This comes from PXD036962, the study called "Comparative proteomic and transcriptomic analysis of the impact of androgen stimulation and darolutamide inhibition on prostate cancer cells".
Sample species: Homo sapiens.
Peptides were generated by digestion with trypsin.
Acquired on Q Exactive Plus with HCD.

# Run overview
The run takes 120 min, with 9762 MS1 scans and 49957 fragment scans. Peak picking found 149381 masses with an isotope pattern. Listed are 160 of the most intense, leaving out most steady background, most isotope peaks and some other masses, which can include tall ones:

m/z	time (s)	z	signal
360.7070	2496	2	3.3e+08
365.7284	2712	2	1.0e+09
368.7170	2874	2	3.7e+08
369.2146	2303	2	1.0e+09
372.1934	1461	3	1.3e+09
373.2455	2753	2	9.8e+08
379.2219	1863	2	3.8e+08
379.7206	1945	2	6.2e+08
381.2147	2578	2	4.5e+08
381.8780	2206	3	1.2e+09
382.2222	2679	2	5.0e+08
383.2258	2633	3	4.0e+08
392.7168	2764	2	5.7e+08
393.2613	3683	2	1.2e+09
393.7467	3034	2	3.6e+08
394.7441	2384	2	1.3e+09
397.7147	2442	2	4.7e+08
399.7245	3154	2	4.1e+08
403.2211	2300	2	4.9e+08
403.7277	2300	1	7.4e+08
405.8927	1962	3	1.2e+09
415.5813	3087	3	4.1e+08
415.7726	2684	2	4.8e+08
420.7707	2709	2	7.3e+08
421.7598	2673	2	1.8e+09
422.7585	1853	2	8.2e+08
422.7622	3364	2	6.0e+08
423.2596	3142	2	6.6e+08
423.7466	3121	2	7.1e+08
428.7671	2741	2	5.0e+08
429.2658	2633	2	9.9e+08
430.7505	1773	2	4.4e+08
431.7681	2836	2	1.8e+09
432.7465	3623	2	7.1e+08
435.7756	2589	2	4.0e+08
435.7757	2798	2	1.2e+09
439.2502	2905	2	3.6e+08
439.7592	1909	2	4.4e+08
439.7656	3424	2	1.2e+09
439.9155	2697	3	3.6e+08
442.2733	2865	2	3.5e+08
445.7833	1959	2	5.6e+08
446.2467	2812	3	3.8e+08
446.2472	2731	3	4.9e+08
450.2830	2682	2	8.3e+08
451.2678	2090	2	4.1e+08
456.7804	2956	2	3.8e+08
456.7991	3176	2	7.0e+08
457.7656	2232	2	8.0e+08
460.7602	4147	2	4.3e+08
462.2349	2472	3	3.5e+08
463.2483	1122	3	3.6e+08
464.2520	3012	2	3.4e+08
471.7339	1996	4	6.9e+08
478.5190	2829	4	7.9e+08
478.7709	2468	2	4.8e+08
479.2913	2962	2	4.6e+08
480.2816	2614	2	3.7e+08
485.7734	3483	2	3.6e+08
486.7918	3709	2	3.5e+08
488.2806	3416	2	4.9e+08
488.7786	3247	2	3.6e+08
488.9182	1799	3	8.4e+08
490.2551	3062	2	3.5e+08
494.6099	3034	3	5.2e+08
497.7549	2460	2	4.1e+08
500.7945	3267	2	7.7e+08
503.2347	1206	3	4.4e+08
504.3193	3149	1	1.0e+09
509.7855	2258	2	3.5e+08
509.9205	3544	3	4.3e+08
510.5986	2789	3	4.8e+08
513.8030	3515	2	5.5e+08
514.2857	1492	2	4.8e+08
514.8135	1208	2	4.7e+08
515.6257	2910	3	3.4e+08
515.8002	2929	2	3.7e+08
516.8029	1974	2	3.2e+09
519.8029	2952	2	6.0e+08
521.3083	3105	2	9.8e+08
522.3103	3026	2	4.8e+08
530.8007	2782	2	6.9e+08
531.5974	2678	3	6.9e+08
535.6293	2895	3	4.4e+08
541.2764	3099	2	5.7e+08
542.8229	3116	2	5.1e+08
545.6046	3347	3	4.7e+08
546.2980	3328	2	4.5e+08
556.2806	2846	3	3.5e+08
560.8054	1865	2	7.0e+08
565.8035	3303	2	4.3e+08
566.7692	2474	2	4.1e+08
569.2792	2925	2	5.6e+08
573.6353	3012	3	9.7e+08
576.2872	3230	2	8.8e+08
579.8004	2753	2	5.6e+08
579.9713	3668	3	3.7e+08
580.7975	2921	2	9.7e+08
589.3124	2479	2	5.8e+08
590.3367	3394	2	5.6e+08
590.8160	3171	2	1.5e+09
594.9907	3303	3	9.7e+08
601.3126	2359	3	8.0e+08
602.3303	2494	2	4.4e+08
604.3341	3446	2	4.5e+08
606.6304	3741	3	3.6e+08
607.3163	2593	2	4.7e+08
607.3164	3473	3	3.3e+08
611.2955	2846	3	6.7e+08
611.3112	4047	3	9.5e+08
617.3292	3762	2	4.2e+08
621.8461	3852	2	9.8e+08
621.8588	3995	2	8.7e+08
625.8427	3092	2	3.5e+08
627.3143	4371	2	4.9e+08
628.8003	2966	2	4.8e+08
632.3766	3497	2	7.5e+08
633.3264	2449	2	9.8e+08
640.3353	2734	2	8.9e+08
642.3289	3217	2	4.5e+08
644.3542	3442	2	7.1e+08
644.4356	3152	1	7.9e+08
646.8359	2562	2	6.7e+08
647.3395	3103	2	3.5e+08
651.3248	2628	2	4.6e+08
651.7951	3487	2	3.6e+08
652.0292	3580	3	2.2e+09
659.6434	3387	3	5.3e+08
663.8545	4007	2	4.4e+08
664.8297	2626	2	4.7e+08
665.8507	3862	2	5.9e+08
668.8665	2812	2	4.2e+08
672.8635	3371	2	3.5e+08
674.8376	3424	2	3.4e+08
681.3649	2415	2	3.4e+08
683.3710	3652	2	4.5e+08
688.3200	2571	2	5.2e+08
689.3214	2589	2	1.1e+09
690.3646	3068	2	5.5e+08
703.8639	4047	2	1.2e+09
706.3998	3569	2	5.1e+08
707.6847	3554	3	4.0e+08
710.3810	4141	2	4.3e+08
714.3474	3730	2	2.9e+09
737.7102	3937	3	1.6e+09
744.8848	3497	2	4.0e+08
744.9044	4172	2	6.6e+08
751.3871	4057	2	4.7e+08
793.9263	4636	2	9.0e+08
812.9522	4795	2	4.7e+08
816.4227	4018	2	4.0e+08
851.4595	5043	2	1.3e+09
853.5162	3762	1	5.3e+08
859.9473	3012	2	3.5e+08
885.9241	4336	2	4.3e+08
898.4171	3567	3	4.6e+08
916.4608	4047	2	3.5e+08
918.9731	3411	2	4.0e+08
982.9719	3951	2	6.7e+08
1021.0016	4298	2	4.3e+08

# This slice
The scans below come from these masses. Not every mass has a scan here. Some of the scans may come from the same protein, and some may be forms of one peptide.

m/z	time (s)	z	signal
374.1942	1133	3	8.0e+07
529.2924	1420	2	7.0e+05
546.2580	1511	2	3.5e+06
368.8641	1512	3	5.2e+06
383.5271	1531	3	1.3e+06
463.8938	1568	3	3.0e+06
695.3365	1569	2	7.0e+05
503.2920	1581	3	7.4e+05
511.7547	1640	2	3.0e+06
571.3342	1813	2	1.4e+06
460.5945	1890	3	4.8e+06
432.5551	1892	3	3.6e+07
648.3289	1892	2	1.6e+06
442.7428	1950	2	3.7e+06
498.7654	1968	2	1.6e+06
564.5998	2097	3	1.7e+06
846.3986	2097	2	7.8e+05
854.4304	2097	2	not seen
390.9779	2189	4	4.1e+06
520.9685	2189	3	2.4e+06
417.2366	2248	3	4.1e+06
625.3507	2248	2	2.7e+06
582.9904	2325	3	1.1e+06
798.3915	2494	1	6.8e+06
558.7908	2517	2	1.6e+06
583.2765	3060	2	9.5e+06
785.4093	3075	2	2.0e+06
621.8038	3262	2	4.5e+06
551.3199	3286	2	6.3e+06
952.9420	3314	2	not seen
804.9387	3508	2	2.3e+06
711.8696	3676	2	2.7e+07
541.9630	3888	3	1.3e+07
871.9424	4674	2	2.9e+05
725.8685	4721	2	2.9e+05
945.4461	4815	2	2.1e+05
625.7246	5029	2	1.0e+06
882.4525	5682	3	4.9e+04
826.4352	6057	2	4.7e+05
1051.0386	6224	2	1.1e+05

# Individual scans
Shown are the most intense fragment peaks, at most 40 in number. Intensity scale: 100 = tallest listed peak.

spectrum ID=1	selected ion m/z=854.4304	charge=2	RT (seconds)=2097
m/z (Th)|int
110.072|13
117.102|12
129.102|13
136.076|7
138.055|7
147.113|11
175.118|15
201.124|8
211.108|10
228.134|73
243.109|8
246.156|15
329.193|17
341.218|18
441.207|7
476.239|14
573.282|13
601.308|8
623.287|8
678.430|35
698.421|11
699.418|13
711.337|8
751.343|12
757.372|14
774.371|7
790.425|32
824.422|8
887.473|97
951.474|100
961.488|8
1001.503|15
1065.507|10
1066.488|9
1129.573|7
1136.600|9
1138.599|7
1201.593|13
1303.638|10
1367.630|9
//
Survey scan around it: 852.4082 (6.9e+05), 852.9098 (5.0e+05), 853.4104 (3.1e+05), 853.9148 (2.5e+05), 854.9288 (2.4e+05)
Assigned peaks: [(175.118, "y1 +R"), (329.193, "y3 +PG"), (573.282, "y5 +PM[Oxidation]"), (476.239, "y9^2"), (1065.507, "y10 +N"), (1367.630, "y13 +SSQ"), (228.134, "b2 +VQ"), (341.218, "b3 +I"), (757.372, "b7"), (951.474, "b9 +PP"), (887.473, "y9-64"), (1129.573, "y11-64"), (1303.638, "y13-64"), (211.108, "b2-17"), (201.124, "int IS"), (243.109, "int QN"), (623.287, "int PPPSPM[Oxidation]")]
Possible identities:
* VQISSQNPPPSPM[Oxidation]PGR	very strong, 99%

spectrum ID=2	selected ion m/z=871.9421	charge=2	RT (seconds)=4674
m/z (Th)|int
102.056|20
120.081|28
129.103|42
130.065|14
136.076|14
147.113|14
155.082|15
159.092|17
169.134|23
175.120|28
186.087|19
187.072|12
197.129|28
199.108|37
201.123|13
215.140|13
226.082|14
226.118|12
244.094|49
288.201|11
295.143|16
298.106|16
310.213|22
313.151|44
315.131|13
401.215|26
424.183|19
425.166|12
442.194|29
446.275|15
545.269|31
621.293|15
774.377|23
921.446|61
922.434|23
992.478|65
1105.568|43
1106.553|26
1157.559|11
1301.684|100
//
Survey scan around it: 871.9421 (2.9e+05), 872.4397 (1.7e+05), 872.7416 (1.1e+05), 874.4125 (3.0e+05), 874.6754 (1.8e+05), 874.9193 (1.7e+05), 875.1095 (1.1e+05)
Assigned peaks: [(175.120, "y1 +R"), (401.215, "y3 +PE"), (545.269, "y5 +GS"), (774.377, "y7 +TQ"), (921.446, "y8 +F"), (992.478, "y9 +A"), (1105.568, "y10 +L"), (1301.684, "y12 +PV"), (199.108, "b2 +[Formyl]-VA"), (313.151, "b3 +N"), (442.194, "b4 +E"), (295.143, "b3-18"), (424.183, "b4-18"), (425.166, "b4-17"), (621.293, "b6-17"), (169.134, "int PV-28"), (186.087, "int AN"), (197.129, "int PV"), (226.082, "int NE-18"), (244.094, "int NE"), (310.213, "int PVL"), (315.131, "int ANE"), (102.056, "immonium E"), (120.081, "immonium F")]
Possible identities:
* [Formyl]-VANEPVLAFTQGSPER	weak, 60%
* something unlisted	weak, 40%

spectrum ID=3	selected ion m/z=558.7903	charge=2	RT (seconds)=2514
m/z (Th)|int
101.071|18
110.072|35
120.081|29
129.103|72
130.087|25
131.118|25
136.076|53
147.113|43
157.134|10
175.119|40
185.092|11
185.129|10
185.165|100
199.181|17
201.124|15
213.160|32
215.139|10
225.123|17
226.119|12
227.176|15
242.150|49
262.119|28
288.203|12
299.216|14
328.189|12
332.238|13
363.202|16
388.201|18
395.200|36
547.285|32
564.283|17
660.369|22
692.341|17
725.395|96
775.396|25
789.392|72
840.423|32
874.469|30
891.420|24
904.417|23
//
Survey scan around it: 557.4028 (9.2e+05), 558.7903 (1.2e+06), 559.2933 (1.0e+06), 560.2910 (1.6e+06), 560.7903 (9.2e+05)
Assigned peaks: [(175.119, "y1 +R"), (288.203, "y2 +L"), (564.283, "y4 +EM[Oxidation]"), (692.341, "y5 +Q"), (789.392, "y6 +P"), (395.200, "y6^2"), (904.417, "y7 +D"), (213.160, "b2 +LV"), (328.189, "b3 +D"), (725.395, "y6-64"), (363.202, "y6-64^2"), (840.423, "y7-64"), (185.165, "a2"), (101.071, "immonium Q")]
Possible identities:
* LVDPQEM[Oxidation]LR	very strong, 99%

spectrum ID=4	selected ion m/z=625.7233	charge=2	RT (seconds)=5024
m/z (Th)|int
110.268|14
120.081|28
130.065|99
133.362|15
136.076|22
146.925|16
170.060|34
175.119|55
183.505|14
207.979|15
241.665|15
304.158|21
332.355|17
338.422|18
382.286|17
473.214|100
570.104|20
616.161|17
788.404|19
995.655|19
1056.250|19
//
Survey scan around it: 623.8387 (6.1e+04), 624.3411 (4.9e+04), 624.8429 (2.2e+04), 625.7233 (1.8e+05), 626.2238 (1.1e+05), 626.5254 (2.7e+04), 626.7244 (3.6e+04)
Assigned peaks: no assignments
Possible identities: not identified

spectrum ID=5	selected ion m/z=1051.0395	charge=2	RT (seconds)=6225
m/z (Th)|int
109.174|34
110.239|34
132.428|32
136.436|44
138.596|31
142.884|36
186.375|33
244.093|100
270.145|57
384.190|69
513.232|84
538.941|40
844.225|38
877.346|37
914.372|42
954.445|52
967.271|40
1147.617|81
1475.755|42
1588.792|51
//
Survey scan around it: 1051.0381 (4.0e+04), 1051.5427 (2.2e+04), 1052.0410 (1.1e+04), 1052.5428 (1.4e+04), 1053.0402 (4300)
Assigned peaks: [(1147.617, "y10"), (1475.755, "y13 +DNV"), (270.145, "b2 +[Formyl]-LQ"), (384.190, "b3 +N"), (513.232, "b4 +E"), (954.445, "b8")]
Possible identities:
* [Formyl]-LQNELDNVSTLLEEAEKK	weak, 40%
* something unlisted	weak, 60%

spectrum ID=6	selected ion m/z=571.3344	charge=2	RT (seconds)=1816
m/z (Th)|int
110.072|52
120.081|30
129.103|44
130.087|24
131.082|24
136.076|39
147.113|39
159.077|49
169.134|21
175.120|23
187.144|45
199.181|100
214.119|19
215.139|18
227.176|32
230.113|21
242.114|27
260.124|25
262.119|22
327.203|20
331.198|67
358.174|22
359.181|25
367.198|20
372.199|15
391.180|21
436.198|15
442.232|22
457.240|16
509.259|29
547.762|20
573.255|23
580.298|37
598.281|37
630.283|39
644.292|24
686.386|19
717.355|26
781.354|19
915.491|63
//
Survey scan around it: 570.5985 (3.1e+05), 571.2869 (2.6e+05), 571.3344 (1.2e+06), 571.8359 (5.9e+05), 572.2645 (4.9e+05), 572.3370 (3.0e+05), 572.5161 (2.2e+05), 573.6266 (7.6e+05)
Assigned peaks: [(147.113, "y1 +K"), (331.198, "y3 +PS"), (686.386, "y6 +QVQ"), (915.491, "y8 +TQ"), (227.176, "b2 +II"), (129.103, "y1-18"), (130.087, "y1-17"), (442.232, "y4-17"), (199.181, "a2"), (358.174, "int TQQ"), (457.240, "int TQQV")]
Possible identities:
* IITQQVQPSK	strong, 90%

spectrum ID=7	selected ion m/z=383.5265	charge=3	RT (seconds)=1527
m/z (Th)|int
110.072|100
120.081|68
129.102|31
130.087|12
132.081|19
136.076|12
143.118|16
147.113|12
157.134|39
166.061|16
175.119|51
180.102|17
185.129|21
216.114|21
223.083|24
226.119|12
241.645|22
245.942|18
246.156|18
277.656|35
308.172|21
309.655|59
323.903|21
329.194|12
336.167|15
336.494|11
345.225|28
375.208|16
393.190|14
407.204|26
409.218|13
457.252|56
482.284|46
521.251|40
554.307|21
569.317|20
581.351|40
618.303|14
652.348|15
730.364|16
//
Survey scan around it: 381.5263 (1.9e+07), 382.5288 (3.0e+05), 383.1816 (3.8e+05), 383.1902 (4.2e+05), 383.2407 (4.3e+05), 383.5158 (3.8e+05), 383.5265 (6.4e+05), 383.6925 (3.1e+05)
Assigned peaks: [(175.119, "y1 +R"), (246.156, "y2 +A"), (345.225, "y3 +V"), (482.284, "y4 +H"), (241.645, "y4^2"), (569.317, "y5 +S"), (407.204, "y7^2 +PM[Oxidation]"), (166.061, "b1 +[Formyl]-H"), (223.083, "b2 +G"), (336.167, "b3 +I"), (375.208, "y7-64^2"), (308.172, "a3"), (110.072, "immonium H")]
Possible identities:
* [Formyl]-HGIPM[Oxidation]SHVAR	moderate, 75%
* something unlisted	very weak, 25%

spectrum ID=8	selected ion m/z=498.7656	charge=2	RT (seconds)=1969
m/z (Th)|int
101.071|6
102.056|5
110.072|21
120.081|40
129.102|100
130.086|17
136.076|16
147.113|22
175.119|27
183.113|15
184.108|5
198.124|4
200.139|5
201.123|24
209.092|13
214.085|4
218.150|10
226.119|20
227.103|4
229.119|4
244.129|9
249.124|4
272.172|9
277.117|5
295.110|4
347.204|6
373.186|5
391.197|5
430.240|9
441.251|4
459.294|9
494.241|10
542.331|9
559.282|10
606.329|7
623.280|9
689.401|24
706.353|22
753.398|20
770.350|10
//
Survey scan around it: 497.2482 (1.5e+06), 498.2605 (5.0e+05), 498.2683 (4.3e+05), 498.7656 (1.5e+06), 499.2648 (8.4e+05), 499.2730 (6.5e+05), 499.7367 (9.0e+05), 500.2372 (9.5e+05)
Assigned peaks: [(147.113, "y1 +K"), (218.150, "y2 +A"), (459.294, "y4 +LQ"), (606.329, "y5 +M[Oxidation]"), (753.398, "y6 +F"), (441.251, "y7^2 +K"), (244.129, "b2 +DK"), (391.197, "b3 +F"), (129.102, "y1-18"), (130.086, "y1-17"), (200.139, "y2-18"), (201.123, "y2-17"), (542.331, "y5-64"), (689.401, "y6-64"), (226.119, "b2-18"), (227.103, "b2-17"), (373.186, "b3-18"), (101.071, "immonium Q"), (120.081, "immonium F")]
Possible identities:
* DKFM[Oxidation]LQAK	very strong, 99%
Further peaks fit a co-eluting peptide: EVFEM[Oxidation]ATR/2 at m/z 499.74, with y1 175.119, b2 229.119, y3 347.204, y4 494.241, y5 623.280, y6 770.350

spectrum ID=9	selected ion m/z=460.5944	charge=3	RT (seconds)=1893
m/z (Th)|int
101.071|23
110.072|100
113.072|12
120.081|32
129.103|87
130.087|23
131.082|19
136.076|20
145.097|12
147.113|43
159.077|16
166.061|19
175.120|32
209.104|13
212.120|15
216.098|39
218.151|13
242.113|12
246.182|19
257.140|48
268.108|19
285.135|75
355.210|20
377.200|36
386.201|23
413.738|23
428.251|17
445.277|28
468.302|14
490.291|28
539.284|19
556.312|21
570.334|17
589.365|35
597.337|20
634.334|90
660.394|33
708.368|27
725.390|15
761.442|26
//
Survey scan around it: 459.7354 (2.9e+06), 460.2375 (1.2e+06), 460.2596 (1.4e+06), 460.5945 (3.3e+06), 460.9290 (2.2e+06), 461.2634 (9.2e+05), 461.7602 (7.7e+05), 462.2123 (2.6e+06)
Assigned peaks: [(147.113, "y1 +K"), (218.151, "y2 +A"), (355.210, "y3 +H"), (597.337, "y5 +EL"), (725.390, "y6 +Q"), (428.251, "b4"), (556.312, "b5 +Q"), (129.103, "y1-18"), (130.087, "y1-17"), (708.368, "y6-17"), (539.284, "b5-17"), (101.071, "immonium Q"), (110.072, "immonium H")]
Possible identities:
* KLDAQVQELHAK	very strong, 99%

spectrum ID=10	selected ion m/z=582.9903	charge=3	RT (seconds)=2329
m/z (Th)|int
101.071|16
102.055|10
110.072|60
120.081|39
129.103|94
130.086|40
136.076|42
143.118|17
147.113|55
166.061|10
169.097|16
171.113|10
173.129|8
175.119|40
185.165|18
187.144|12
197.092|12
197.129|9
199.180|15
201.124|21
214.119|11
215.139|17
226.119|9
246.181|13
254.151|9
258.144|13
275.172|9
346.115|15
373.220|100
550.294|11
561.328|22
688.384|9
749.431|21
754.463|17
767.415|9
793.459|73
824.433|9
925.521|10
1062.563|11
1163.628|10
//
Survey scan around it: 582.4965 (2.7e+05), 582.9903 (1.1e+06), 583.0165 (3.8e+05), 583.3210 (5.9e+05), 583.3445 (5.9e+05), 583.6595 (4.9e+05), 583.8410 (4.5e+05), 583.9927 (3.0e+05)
Assigned peaks: [(147.113, "y1 +K"), (246.181, "y2 +V"), (173.129, "y3^2 +V"), (925.521, "y8"), (1062.563, "y9 +H"), (1163.628, "y10 +T"), (688.384, "y12^2 +LV"), (767.415, "y14^2 +GT"), (824.433, "y15^2 +N"), (214.119, "b2 +VN"), (129.103, "y1-18"), (130.086, "y1-17"), (197.092, "b2-17"), (102.055, "immonium E"), (110.072, "immonium H")]
Possible identities:
* VNGTLVTHSNHLEVVK	very strong, 99%

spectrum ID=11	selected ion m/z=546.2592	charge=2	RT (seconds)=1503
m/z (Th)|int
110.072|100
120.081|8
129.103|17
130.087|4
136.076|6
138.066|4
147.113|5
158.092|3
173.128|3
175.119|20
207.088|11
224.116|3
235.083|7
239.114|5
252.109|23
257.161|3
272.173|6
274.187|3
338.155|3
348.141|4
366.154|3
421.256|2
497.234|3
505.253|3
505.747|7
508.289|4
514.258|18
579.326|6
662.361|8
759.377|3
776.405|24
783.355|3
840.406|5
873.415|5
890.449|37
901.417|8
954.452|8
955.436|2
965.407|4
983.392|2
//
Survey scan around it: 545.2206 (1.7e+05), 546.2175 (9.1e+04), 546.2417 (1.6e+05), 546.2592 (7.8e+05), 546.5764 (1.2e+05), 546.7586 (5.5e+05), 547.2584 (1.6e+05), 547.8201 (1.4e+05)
Assigned peaks: [(175.119, "y1 +R"), (274.187, "y2 +V"), (421.256, "y3 +F"), (508.289, "y4 +S"), (579.326, "y5 +A"), (840.406, "y7 +NM[Oxidation]"), (954.452, "y8 +N"), (252.109, "b2 +HN"), (366.154, "b3 +N"), (158.092, "y1-17"), (257.161, "y2-17"), (662.361, "y6-64"), (776.405, "y7-64"), (890.449, "y8-64"), (235.083, "b2-17"), (348.141, "b3-18"), (224.116, "a2"), (338.155, "a3"), (514.258, "precursor-64^2"), (110.072, "immonium H"), (120.081, "immonium F")]
Possible identities:
* HNNM[Oxidation]ASFVR	very strong, 99%

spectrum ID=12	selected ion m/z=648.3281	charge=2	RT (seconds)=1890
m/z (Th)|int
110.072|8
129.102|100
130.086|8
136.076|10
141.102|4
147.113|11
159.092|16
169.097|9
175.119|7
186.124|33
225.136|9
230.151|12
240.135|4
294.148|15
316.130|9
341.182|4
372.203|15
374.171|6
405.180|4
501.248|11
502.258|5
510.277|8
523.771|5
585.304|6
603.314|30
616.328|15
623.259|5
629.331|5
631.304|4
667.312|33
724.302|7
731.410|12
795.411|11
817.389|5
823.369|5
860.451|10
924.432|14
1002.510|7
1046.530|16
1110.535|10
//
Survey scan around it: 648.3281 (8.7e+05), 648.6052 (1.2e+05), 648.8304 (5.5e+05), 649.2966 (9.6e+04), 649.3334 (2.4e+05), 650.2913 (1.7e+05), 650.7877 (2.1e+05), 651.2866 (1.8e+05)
Assigned peaks: [(147.113, "y1 +K"), (294.148, "y2 +M[Oxidation]"), (667.312, "y5 +PFE"), (795.411, "y6 +K"), (924.432, "y7 +E"), (1110.535, "y8 +W"), (186.124, "b2 +GK"), (372.203, "b3 +W"), (501.248, "b4 +E"), (629.331, "b5 +K"), (1002.510, "b8 +PFE"), (129.102, "y1-18"), (130.086, "y1-17"), (230.151, "y2-64"), (405.180, "y3-18"), (603.314, "y5-64"), (731.410, "y6-64"), (860.451, "y7-64"), (1046.530, "y8-64"), (169.097, "b2-17"), (616.328, "precursor-64^2"), (374.171, "int PFE"), (159.092, "immonium W")]
Possible identities:
* GKWEKPFEM[Oxidation]K	very strong, 99%

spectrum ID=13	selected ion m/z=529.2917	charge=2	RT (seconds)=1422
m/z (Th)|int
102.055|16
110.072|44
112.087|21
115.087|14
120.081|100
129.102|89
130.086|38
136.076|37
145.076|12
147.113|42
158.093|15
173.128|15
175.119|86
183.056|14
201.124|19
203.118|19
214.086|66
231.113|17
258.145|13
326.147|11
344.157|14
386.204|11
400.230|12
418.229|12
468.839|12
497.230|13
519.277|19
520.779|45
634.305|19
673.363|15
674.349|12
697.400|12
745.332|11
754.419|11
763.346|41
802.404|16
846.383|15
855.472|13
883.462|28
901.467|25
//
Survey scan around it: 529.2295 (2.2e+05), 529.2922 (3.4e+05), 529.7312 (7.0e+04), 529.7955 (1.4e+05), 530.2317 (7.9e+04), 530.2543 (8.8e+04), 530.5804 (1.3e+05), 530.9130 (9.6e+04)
Assigned peaks: [(175.119, "y1 +R"), (673.363, "y6"), (802.404, "y7 +E"), (901.467, "y8 +V"), (697.400, "b6"), (754.419, "b7 +G"), (883.462, "b8 +E"), (158.093, "y1-17"), (344.157, "y3-17"), (855.472, "a8"), (520.779, "precursor-17^2"), (102.055, "immonium E"), (112.087, "immonium R-17")]
Possible identities:
* RVEQLAGER	very strong, 99%

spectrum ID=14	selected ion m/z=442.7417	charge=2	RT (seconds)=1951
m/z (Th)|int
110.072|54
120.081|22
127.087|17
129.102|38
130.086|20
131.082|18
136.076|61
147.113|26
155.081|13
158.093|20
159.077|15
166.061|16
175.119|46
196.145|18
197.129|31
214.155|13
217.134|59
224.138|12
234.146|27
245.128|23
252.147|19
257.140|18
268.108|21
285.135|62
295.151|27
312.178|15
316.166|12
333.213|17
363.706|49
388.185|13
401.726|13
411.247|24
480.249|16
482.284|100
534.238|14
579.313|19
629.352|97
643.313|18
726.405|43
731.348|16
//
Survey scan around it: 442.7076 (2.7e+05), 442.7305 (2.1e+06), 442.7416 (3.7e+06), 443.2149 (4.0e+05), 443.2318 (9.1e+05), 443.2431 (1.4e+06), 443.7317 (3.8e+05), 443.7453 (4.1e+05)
Assigned peaks: [(175.119, "y1 +R"), (312.178, "y2 +H"), (411.247, "y3 +V"), (482.284, "y4 +A"), (629.352, "y5 +F"), (726.405, "y6 +P"), (363.706, "y6^2"), (159.077, "b2 +AS"), (158.093, "y1-17"), (295.151, "y2-17"), (131.082, "a2"), (217.134, "int PF-28"), (245.128, "int PF"), (316.166, "int PFA"), (110.072, "immonium H"), (120.081, "immonium F")]
Possible identities:
* ASPFAVHR	very strong, 99%

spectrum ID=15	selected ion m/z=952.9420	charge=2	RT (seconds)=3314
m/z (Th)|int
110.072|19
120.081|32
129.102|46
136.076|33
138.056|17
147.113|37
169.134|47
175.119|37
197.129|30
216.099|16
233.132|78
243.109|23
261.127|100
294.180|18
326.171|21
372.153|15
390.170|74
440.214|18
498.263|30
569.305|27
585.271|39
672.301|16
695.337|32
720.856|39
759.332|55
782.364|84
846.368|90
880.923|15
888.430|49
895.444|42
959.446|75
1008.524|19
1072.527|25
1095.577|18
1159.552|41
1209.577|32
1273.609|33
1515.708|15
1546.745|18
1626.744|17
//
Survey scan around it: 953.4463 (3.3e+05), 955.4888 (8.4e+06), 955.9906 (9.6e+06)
Assigned peaks: [(147.113, "y1 +K"), (294.180, "y2 +F"), (585.271, "y5 +SGM[Oxidation]"), (672.301, "y6 +S"), (759.332, "y7 +S"), (846.368, "y8 +S"), (959.446, "y9 +L"), (1072.527, "y10 +L"), (1159.552, "y11 +S"), (1273.609, "y12 +N"), (1515.708, "y14 +NQ"), (261.127, "b2 +M[Oxidation]L"), (390.170, "b3 +E"), (129.102, "y1-18"), (695.337, "y7-64"), (782.364, "y8-64"), (1626.744, "y15-18"), (197.129, "b2-64"), (326.171, "b3-64"), (372.153, "b3-18"), (440.214, "b4-64"), (233.132, "a2"), (243.109, "int NQ"), (120.081, "immonium F")]
Possible identities:
* M[Oxidation]LENQNSLLSSSSGM[Oxidation]FK	very strong, 99%

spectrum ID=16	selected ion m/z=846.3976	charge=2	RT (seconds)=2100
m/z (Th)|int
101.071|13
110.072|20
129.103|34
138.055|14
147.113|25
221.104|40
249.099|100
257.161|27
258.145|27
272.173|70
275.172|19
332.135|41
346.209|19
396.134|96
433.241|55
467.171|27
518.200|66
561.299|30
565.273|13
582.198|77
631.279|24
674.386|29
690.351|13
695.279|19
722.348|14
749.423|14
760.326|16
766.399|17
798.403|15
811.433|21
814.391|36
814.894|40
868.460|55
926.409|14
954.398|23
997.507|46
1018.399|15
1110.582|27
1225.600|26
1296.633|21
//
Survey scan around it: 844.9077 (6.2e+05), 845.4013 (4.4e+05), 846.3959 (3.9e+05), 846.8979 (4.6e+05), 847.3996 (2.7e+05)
Assigned peaks: [(147.113, "y1 +K"), (275.172, "y2 +Q"), (346.209, "y3 +A"), (433.241, "y4 +S"), (561.299, "y5 +Q"), (674.386, "y6 +L"), (811.433, "y7 +H"), (868.460, "y8 +G"), (997.507, "y9 +E"), (1110.582, "y10 +L"), (1225.600, "y11 +D"), (1296.633, "y12 +A"), (722.348, "y13^2 +M[Oxidation]"), (249.099, "b2 +[Gln->pyro-Glu]-QH"), (396.134, "b3 +M[Oxidation]"), (467.171, "b4 +A"), (582.198, "b5 +D"), (695.279, "b6 +L"), (1018.399, "b9 +EGH"), (129.103, "y1-18"), (257.161, "y2-18"), (258.145, "y2-17"), (690.351, "y13-64^2"), (332.135, "b3-64"), (518.200, "b5-64"), (631.279, "b6-64"), (760.326, "b7-64"), (221.104, "a2"), (814.391, "precursor-64^2"), (101.071, "immonium Q"), (110.072, "immonium H"), (814.894, "precursor-64^2+i")]
Possible identities:
* [Gln->pyro-Glu]-QHM[Oxidation]ADLEGHLQSAQK	very strong, 99%

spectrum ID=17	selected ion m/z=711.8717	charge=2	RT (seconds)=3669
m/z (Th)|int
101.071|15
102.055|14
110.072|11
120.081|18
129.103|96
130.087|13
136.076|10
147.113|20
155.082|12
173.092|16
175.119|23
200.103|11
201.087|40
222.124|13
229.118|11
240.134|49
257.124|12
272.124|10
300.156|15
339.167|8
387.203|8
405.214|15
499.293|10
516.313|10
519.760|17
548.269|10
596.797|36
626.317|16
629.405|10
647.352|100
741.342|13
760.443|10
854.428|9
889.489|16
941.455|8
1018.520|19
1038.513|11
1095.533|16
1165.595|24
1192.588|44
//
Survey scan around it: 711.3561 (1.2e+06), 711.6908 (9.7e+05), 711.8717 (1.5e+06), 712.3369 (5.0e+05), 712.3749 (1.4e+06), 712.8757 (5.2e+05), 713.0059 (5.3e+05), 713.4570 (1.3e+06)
Assigned peaks: [(147.113, "y1 +K"), (516.313, "y4 +QQI"), (629.405, "y5 +I"), (760.443, "y6 +M"), (889.489, "y7 +E"), (1018.520, "y8 +E"), (1165.595, "y9 +F"), (647.352, "y10^2 +K"), (405.214, "b3 +EKF"), (129.103, "y1-18"), (130.087, "y1-17"), (499.293, "y4-17"), (240.134, "b2-18"), (387.203, "b3-18"), (102.055, "a1"), (257.124, "int QQ"), (101.071, "immonium Q"), (120.081, "immonium F")]
Possible identities:
* EKFEEMIQQIK	very strong, 99%

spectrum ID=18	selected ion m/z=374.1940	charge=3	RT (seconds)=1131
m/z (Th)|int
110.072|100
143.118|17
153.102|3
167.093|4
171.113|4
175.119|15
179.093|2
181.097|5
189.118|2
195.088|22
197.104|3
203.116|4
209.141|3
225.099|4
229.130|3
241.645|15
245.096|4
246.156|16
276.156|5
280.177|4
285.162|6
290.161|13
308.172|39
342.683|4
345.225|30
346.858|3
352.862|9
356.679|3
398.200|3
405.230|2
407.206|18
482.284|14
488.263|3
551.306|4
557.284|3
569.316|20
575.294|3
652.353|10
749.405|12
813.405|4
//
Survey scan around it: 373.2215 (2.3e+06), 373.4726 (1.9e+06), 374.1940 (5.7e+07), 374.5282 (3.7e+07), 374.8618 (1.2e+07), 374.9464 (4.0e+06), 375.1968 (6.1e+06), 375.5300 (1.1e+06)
Assigned peaks: [(175.119, "y1 +R"), (246.156, "y2 +A"), (345.225, "y3 +V"), (482.284, "y4 +H"), (241.645, "y4^2"), (569.316, "y5 +S"), (285.162, "y5^2"), (813.405, "y7 +PM[Oxidation]"), (407.206, "y7^2"), (195.088, "b2 +HG"), (308.172, "b3 +I"), (203.116, "b4^2 +P"), (229.130, "y2-17"), (551.306, "y5-18"), (276.156, "y5-18^2"), (652.353, "y6-64"), (749.405, "y7-64"), (398.200, "y7-18^2"), (290.161, "b3-18"), (488.263, "b5-64"), (575.294, "b6-64"), (167.093, "a2"), (280.177, "a3"), (352.862, "precursor-64^3"), (143.118, "int GI-28"), (171.113, "int GI"), (197.104, "int SH-28"), (225.099, "int SH"), (245.096, "int PM[Oxidation]"), (110.072, "immonium H")]
Possible identities:
* HGIPM[Oxidation]SHVAR	very strong, 99%

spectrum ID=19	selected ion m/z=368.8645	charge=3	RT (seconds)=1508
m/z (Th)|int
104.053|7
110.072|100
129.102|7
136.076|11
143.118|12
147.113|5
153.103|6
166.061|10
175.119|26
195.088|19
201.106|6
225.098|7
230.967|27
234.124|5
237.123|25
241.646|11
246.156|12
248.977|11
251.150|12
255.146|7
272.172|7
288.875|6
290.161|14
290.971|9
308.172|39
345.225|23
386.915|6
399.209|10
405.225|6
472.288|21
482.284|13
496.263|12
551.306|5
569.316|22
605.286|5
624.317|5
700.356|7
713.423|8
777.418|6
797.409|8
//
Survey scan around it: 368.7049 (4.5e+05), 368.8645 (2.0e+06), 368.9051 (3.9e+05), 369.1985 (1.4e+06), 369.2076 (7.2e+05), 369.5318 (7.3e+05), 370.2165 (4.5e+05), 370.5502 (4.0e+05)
Compared with scan 18, the neutral mass is about 15.99 Da lighter. Recurring here: scan 18's b2, b3, y1, y2, y3, y4, y4^2 and y5. Shifted by that mass, divided by the ion's charge: that scan's y7 to 797.409, y7^2 to 399.209.
Assigned peaks: [(175.119, "y1 +R"), (246.156, "y2 +A"), (345.225, "y3 +V"), (482.284, "y4 +H"), (241.646, "y4^2"), (569.316, "y5 +S"), (700.356, "y6 +M"), (797.409, "y7 +P"), (399.209, "y7^2"), (195.088, "b2 +HG"), (308.172, "b3 +I"), (405.225, "b4 +P"), (551.306, "y5-18"), (290.161, "b3-18"), (605.286, "b6-18"), (225.098, "int SH"), (104.053, "immonium M"), (110.072, "immonium H")]
Possible identities:
* HGIPMSHVAR	very strong, 99%

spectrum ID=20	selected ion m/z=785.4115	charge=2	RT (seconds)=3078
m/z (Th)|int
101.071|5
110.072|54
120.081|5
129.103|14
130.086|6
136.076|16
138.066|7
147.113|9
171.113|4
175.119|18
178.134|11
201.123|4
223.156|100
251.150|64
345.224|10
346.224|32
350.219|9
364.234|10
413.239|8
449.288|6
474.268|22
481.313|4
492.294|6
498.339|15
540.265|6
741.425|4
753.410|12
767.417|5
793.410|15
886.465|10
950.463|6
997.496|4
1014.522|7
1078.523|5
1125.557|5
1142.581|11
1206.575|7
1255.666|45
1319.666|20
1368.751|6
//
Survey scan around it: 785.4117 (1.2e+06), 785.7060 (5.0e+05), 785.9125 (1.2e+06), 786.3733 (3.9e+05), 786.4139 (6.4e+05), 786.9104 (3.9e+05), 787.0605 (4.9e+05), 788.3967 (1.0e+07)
Assigned peaks: [(175.119, "y1 +R"), (345.224, "y3 +GL"), (474.268, "y4 +E"), (950.463, "y8"), (1078.523, "y9 +Q"), (1206.575, "y10 +Q"), (1319.666, "y11 +L"), (251.150, "b2 +HI"), (364.234, "b3 +L"), (492.294, "b4 +Q"), (886.465, "y8-64"), (1014.522, "y9-64"), (1142.581, "y10-64"), (1255.666, "y11-64"), (1368.751, "y12-64"), (346.224, "b3-18"), (540.265, "b9-17^2"), (223.156, "a2"), (753.410, "precursor-64^2"), (171.113, "int GL"), (101.071, "immonium Q"), (110.072, "immonium H")]
Possible identities:
* HILQQTLM[Oxidation]DEGLR	very strong, 99%

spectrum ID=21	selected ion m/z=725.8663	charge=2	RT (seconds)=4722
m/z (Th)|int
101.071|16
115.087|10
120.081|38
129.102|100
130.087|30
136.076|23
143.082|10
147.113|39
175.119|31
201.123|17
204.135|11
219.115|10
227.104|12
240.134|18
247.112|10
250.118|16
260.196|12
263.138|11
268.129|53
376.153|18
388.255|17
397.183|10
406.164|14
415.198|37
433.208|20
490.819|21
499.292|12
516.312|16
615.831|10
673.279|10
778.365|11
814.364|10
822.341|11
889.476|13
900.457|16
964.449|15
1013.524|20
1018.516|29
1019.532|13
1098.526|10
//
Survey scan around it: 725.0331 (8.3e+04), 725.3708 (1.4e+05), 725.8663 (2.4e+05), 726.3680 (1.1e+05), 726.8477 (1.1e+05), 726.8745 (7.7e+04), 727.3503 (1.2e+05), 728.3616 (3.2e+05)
Relative to scan 17, the neutral mass is about 27.99 Da heavier. The peaks in common include that scan's y1, y4, y7 and y8. Moved by the same mass: that scan's b3 to 433.208.
Assigned peaks: [(147.113, "y1 +K"), (260.196, "y2 +I"), (388.255, "y3 +Q"), (516.312, "y4 +Q"), (889.476, "y7 +EMI"), (1018.516, "y8 +E"), (433.208, "b3 +[Formyl]-EKF"), (822.341, "b6 +EEM"), (129.102, "y1-18"), (130.087, "y1-17"), (499.292, "y4-17"), (268.129, "b2-18"), (415.198, "b3-18"), (673.279, "b5-18"), (101.071, "immonium Q"), (120.081, "immonium F")]
Possible identities:
* [Formyl]-EKFEEMIQQIK	moderate, 80%
* something unlisted	very weak, 20%

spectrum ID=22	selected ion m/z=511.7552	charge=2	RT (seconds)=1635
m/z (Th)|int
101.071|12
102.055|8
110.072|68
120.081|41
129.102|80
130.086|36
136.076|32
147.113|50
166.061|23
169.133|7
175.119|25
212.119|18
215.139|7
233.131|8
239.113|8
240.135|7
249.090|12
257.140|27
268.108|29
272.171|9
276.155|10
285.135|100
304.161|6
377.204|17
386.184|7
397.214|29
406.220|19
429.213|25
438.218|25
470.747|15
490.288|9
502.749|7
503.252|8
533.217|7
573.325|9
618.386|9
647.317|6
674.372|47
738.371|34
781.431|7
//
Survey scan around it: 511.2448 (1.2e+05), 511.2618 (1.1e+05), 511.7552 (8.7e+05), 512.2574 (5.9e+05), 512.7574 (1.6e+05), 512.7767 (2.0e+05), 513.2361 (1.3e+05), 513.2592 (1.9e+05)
Assigned peaks: [(147.113, "y1 +K"), (276.155, "y2 +E"), (377.204, "y3 +T"), (490.288, "y4 +I"), (738.371, "y6 +TM[Oxidation]"), (438.218, "y7^2 +H"), (285.135, "b2 +FH"), (386.184, "b3 +T"), (533.217, "b4 +M[Oxidation]"), (129.102, "y1-18"), (130.086, "y1-17"), (573.325, "y5-64"), (674.372, "y6-64"), (406.220, "y7-64^2"), (429.213, "y7-18^2"), (257.140, "a2"), (502.749, "precursor-18^2"), (215.139, "int IT"), (239.113, "int HT"), (249.090, "int TM[Oxidation]"), (102.055, "immonium E"), (110.072, "immonium H"), (120.081, "immonium F"), (503.252, "precursor-18^2+i")]
Possible identities:
* FHTM[Oxidation]ITEK	very strong, 99%

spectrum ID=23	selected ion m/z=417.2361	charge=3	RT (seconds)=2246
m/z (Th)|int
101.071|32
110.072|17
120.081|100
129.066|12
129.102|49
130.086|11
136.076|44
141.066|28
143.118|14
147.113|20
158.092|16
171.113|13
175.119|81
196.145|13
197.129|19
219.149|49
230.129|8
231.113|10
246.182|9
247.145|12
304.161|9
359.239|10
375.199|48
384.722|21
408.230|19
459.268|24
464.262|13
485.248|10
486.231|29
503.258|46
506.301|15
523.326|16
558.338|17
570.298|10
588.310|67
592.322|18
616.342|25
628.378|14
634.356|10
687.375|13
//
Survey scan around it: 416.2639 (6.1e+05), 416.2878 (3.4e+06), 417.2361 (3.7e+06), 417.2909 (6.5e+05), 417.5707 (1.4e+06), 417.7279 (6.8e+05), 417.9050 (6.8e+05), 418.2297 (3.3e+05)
Assigned peaks: [(175.119, "y1 +R"), (304.161, "y2 +E"), (375.199, "y3 +A"), (503.258, "y4 +Q"), (616.342, "y5 +L"), (506.301, "b4"), (634.356, "b5 +Q"), (158.092, "y1-17"), (485.248, "y4-18"), (486.231, "y4-17"), (101.071, "immonium Q"), (136.076, "immonium Y")]
Possible identities:
* KTLYQLQAER	very strong, 99%

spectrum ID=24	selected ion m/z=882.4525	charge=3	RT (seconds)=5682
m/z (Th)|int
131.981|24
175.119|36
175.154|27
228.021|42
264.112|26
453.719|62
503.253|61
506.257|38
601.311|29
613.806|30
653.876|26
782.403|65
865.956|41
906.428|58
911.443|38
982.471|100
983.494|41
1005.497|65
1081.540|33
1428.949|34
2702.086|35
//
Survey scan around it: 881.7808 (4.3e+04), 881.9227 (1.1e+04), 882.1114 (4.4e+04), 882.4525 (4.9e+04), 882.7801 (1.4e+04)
Assigned peaks: [(175.119, "y1 +R"), (506.257, "y4 +TTE"), (782.403, "y6 +YI"), (911.443, "y7 +E"), (1081.540, "y9 +VA"), (906.428, "b9"), (453.719, "b9^2"), (1005.497, "b10 +V"), (503.253, "b10^2")]
Possible identities:
* HSPESPSIAVVESELVAEYITTER isolated at M+2	strong, 90%

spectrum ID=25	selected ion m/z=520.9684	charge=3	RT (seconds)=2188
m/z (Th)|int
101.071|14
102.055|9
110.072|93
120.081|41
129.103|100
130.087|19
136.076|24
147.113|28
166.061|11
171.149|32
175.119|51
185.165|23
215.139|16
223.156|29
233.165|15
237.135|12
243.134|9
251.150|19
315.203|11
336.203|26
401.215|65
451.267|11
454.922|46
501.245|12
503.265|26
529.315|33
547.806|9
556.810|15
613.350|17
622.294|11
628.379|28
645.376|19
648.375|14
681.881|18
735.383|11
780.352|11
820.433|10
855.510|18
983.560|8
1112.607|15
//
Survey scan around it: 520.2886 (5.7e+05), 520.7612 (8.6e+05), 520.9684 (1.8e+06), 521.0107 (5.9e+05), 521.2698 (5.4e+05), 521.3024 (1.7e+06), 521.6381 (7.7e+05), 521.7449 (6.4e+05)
Assigned peaks: [(175.119, "y1 +R"), (401.215, "y3 +PE"), (529.315, "y4 +K"), (628.379, "y5 +V"), (855.510, "y8 +GGL"), (983.560, "y9 +Q"), (1112.607, "y10 +E"), (556.810, "y10^2"), (613.350, "y11^2 +I"), (681.881, "y12^2 +H"), (454.922, "y12^3"), (336.203, "b3 +VVH"), (820.433, "b8"), (547.806, "y10-18^2"), (171.149, "a2"), (215.139, "int IE-28"), (223.156, "int HI-28"), (237.135, "int VH"), (243.134, "int IE"), (251.150, "int HI"), (101.071, "immonium Q"), (102.055, "immonium E"), (110.072, "immonium H")]
Possible identities:
* VVHIEQGGLVKPER	very strong, 99%

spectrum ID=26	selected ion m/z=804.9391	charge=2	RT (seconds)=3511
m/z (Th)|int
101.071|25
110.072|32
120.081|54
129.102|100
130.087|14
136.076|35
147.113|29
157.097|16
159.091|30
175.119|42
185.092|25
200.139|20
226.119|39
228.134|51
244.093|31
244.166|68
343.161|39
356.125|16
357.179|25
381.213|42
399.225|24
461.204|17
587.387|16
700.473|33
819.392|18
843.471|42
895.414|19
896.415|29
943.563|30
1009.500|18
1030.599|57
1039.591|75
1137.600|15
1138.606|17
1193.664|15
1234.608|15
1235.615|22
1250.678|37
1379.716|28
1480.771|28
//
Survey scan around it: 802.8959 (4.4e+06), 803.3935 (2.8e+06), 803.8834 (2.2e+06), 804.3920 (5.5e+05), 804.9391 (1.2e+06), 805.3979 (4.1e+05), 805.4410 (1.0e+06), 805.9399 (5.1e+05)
Assigned peaks: [(175.119, "y1 +R"), (587.387, "y5"), (700.473, "y6 +I"), (943.563, "y9 +GAD"), (1030.599, "y10 +S"), (1193.664, "y11 +Y"), (1250.678, "y12 +G"), (1379.716, "y13 +E"), (1480.771, "y14 +T"), (244.093, "int GAD"), (357.179, "int GADI"), (136.076, "immonium Y")]
Possible identities:
* KTEGYSGADISIIVR	very strong, 99%

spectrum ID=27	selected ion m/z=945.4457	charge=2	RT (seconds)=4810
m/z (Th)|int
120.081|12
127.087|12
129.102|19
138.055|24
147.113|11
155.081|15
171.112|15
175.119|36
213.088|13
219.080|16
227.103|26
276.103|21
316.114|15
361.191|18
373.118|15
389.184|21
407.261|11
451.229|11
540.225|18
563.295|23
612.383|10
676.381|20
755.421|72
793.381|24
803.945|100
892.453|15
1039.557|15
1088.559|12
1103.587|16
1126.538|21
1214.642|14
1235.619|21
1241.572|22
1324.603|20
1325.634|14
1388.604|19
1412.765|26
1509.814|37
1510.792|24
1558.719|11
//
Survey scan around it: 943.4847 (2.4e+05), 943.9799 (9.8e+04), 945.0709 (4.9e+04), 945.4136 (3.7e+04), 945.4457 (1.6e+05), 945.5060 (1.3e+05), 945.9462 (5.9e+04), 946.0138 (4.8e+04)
Assigned peaks: [(175.119, "y1 +R"), (563.295, "y4 +QM[Oxidation]I"), (676.381, "y5 +L"), (1103.587, "y9"), (612.383, "y5-64"), (1214.642, "y10-18")]
Possible identities:
* GDLPDC[Carbamidomethyl]EADQLLQM[Oxidation]IR	strong, 90%

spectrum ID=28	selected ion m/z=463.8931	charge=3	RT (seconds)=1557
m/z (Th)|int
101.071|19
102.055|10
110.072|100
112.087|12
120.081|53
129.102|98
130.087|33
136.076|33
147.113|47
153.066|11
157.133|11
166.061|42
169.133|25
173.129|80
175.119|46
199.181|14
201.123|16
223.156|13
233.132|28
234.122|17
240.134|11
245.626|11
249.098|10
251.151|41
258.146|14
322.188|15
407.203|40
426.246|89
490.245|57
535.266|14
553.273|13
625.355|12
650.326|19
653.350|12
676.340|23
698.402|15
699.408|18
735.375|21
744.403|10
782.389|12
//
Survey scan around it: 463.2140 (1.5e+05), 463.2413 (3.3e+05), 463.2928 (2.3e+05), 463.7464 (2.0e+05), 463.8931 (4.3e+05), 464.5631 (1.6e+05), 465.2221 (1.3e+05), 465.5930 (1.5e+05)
Assigned peaks: [(175.119, "y1 +R"), (490.245, "y4 +PAM[Oxidation]"), (245.626, "y4^2"), (201.123, "b2 +SI"), (553.273, "b5 +QHS"), (153.066, "y2-17^2"), (426.246, "y4-64"), (535.266, "b5-18"), (735.375, "b7-18"), (173.129, "a2"), (101.071, "immonium Q"), (110.072, "immonium H"), (112.087, "immonium R-17")]
Possible identities:
* SIQHSISM[Oxidation]PAM[Oxidation]R	strong, 90%

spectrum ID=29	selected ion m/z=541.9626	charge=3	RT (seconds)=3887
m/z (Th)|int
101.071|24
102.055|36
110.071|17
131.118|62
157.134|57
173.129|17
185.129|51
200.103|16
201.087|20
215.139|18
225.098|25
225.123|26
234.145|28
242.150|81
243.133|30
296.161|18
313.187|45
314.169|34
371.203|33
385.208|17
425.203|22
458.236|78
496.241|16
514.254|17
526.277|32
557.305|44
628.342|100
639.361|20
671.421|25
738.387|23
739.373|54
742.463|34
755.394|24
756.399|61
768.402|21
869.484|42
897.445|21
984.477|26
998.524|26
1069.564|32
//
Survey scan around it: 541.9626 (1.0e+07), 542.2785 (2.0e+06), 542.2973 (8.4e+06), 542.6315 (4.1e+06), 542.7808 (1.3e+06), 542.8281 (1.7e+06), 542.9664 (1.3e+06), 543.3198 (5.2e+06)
Assigned peaks: [(234.145, "y2 +SK"), (371.203, "y3 +H"), (458.236, "y4 +S"), (557.305, "y5 +V"), (628.342, "y6 +A"), (756.399, "y7 +Q"), (869.484, "y8 +L"), (998.524, "y9 +E"), (1069.564, "y10 +A"), (242.150, "b2 +IQ"), (313.187, "b3 +A"), (755.394, "b7"), (738.387, "y7-18"), (526.277, "y10-18^2"), (225.123, "b2-17"), (296.161, "b3-17"), (157.134, "int AL-28"), (185.129, "int AL"), (200.103, "int QA"), (201.087, "int EA"), (215.139, "int LE-28"), (225.098, "int SH"), (243.133, "int LE"), (314.169, "int ALE"), (385.208, "int ALEA"), (101.071, "immonium Q"), (102.055, "immonium E"), (110.071, "immonium H")]
Possible identities:
* IQALEAELQAVSHSK	very strong, 99%

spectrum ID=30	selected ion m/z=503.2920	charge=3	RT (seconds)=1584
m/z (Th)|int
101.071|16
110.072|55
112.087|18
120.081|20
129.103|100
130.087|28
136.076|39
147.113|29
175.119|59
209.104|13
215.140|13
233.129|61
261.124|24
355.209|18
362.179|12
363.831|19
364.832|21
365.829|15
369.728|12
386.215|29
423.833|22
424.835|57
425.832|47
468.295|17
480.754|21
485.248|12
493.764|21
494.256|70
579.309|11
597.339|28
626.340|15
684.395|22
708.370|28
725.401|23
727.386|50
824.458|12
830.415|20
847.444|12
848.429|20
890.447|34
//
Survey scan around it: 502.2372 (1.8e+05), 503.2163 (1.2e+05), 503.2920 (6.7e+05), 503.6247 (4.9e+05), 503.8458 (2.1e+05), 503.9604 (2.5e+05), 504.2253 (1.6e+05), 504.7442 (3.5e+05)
Compared with scan 9, the neutral mass is about 128.09 Da heavier. The peaks in common include that scan's y1, y3, y5 and y6.
Assigned peaks: [(147.113, "y1 +K"), (355.209, "y3 +HA"), (468.295, "y4 +L"), (597.339, "y5 +E"), (725.401, "y6 +Q"), (824.458, "y7 +V"), (626.340, "y11^2"), (129.103, "b2^2 +KK"), (130.087, "y1-17"), (708.370, "y6-17"), (101.071, "immonium Q"), (110.072, "immonium H")]
Possible identities:
* KKLDAQVQELHAK	very strong, 99%

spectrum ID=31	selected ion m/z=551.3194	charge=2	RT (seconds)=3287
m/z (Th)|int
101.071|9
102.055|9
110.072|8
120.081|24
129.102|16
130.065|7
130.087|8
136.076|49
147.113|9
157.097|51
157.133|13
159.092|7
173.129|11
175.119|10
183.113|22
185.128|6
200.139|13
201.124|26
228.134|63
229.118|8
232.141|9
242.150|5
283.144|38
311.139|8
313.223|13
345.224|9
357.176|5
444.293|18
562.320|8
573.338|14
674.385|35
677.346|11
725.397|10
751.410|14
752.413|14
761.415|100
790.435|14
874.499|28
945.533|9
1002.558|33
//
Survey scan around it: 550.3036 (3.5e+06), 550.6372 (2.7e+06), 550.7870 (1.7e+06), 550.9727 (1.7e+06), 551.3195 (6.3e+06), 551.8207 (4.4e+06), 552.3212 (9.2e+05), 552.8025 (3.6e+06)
Assigned peaks: [(175.119, "y1 +R"), (232.141, "y2 +G"), (345.224, "y3 +L"), (444.293, "y4 +V"), (573.338, "y5 +E"), (674.385, "y6 +T"), (761.415, "y7 +S"), (874.499, "y8 +L"), (945.533, "y9 +A"), (1002.558, "y10 +G"), (157.097, "b2 +VG"), (228.134, "b3 +A"), (129.102, "a2"), (200.139, "a3"), (157.133, "int AL-28"), (173.129, "int LS-28"), (183.113, "int LS-18"), (185.128, "int AL"), (201.124, "int LS"), (229.118, "int EV"), (242.150, "int GAL"), (102.055, "immonium E")]
Possible identities:
* VGALSTEVLGR	very strong, 99%

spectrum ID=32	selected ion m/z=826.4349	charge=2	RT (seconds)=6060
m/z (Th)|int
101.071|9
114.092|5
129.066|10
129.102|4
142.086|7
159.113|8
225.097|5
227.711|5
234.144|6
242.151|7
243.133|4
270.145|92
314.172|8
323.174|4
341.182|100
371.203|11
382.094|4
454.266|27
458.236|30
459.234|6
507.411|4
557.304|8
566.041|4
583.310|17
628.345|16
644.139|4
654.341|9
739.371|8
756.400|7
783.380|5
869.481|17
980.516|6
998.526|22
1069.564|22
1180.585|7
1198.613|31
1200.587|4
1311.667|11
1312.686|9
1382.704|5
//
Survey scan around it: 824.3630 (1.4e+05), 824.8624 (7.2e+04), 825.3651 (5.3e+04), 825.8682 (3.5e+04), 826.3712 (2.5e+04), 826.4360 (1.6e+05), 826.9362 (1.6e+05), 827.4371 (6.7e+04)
Compared with scan 29, the neutral mass is about 27.99 Da heavier. The peaks in common include that scan's y3, y4, y5, y6, y7, y8, y9 and y10. Shifted by that mass: that scan's b2 to 270.145, b3 to 341.182, b7 to 783.380.
Assigned peaks: [(234.144, "y2 +SK"), (371.203, "y3 +H"), (458.236, "y4 +S"), (557.304, "y5 +V"), (628.345, "y6 +A"), (756.400, "y7 +Q"), (869.481, "y8 +L"), (998.526, "y9 +E"), (1069.564, "y10 +A"), (1198.613, "y11 +E"), (142.086, "b1 +[Formyl]-I"), (270.145, "b2 +Q"), (341.182, "b3 +A"), (454.266, "b4 +L"), (583.310, "b5 +E"), (654.341, "b6 +A"), (783.380, "b7 +E"), (129.102, "y1-18"), (739.371, "y7-17"), (980.516, "y9-18"), (1180.585, "y11-18"), (323.174, "b3-18"), (114.092, "a1"), (242.151, "a2"), (225.097, "int SH"), (243.133, "int LE"), (314.172, "int ALE"), (101.071, "immonium Q")]
Possible identities:
* [Formyl]-IQALEAELQAVSHSK	strong, 90%

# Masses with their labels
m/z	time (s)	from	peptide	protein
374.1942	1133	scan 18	HGIPM[Oxidation]SHVAR	ACP1
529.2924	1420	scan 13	RVEQLAGER	UAP1L1
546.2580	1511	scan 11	HNNM[Oxidation]ASFVR	HSF1 (or a close relative)
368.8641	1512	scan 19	HGIPMSHVAR	ACP1
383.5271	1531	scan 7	[Formyl]-HGIPM[Oxidation]SHVAR (uncertain)	ACP1, if the peptide is right
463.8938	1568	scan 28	SIQHSISM[Oxidation]PAM[Oxidation]R	TPD52 (or a close relative)
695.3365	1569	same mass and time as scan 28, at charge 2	SIQHSISM[Oxidation]PAM[Oxidation]R	TPD52 (or a close relative)
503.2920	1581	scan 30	KKLDAQVQELHAK	MYH10
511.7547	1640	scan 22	FHTM[Oxidation]ITEK	THAP12
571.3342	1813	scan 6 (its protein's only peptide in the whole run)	IITQQVQPSK	EMSY (rests on one peptide)
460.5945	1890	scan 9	KLDAQVQELHAK	MYH10
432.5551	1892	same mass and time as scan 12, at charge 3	GKWEKPFEM[Oxidation]K	SERPINA1 of Bos taurus, a contaminant
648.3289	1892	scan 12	GKWEKPFEM[Oxidation]K	SERPINA1 of Bos taurus, a contaminant
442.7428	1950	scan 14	ASPFAVHR	VWA5B2
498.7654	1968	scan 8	DKFM[Oxidation]LQAK	GOLGA3
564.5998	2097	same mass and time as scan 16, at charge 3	[Gln->pyro-Glu]-QHM[Oxidation]ADLEGHLQSAQK	GOLGA3
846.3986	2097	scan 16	[Gln->pyro-Glu]-QHM[Oxidation]ADLEGHLQSAQK	GOLGA3
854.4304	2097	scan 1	VQISSQNPPPSPM[Oxidation]PGR	TANC1
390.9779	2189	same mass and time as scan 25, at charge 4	VVHIEQGGLVKPER	HSF1
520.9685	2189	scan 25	VVHIEQGGLVKPER	HSF1
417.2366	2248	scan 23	KTLYQLQAER	UAP1L1
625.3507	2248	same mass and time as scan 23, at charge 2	KTLYQLQAER	UAP1L1
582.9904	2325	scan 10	VNGTLVTHSNHLEVVK	ARHGEF12
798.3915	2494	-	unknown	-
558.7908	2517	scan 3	LVDPQEM[Oxidation]LR	FDXR
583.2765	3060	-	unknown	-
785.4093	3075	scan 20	HILQQTLM[Oxidation]DEGLR	NAB2
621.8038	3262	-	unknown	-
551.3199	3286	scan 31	VGALSTEVLGR	VWA5B2
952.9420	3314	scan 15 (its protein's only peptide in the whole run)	M[Oxidation]LENQNSLLSSSSGM[Oxidation]FK	SLC16A10 (rests on one peptide)
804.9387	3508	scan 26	KTEGYSGADISIIVR	VPS4A
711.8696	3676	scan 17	EKFEEMIQQIK	CCT5
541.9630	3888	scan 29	IQALEAELQAVSHSK	GOLGA3
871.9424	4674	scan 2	[Formyl]-VANEPVLAFTQGSPER (uncertain)	ALDH4A1, if the peptide is right
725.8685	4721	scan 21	[Formyl]-EKFEEMIQQIK (uncertain)	CCT5, if the peptide is right
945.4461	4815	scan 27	GDLPDC[Carbamidomethyl]EADQLLQM[Oxidation]IR	ATXN3
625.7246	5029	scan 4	unknown	-
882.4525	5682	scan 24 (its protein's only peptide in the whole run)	HSPESPSIAVVESELVAEYITTER isolated at M+2	EMSY (rests on one peptide)
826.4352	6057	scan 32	[Formyl]-IQALEAELQAVSHSK	GOLGA3
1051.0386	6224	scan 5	[Formyl]-LQNELDNVSTLLEEAEKK (only a guess)	MYH10, if the peptide is right

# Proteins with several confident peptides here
- Scans 6 and 24: 2 peptides of BRCA2-interacting transcriptional repressor EMSY (EMSY, Q7Z589). These scans cover residues 458-467 and 817-840 of its 1322 residues.
- Scans 8, 16, 29 and 32: 3 peptides of Golgin subfamily A member 3 (GOLGA3, Q08378). These scans cover residues 913-927, 1044-1058 and 1345-1352 of its 1498 residues.
- Scans 9 and 30: 2 peptides of Myosin-10 (MYH10, P35580). These scans cover residues 1255-1267 of its 1976 residues. Scan 5 may belong here too.
- Scans 11 and 25: 2 peptides of Heat shock factor protein 1 (HSF1, Q00613). These scans cover residues 63-71 and 81-94 of its 529 residues. 1 of the peptides could also come from a close relative.
- Scans 13 and 23: 2 peptides of UDP-N-acetylhexosamine pyrophosphorylase-like protein 1 (UAP1L1, Q3KQV9). These scans cover residues 136-145 and 148-156 of its 507 residues.
- Scans 14 and 31: 2 peptides of von Willebrand factor A domain-containing protein 5B2 (VWA5B2, Q8N398). These scans cover residues 735-745 and 1090-1097 of its 1242 residues.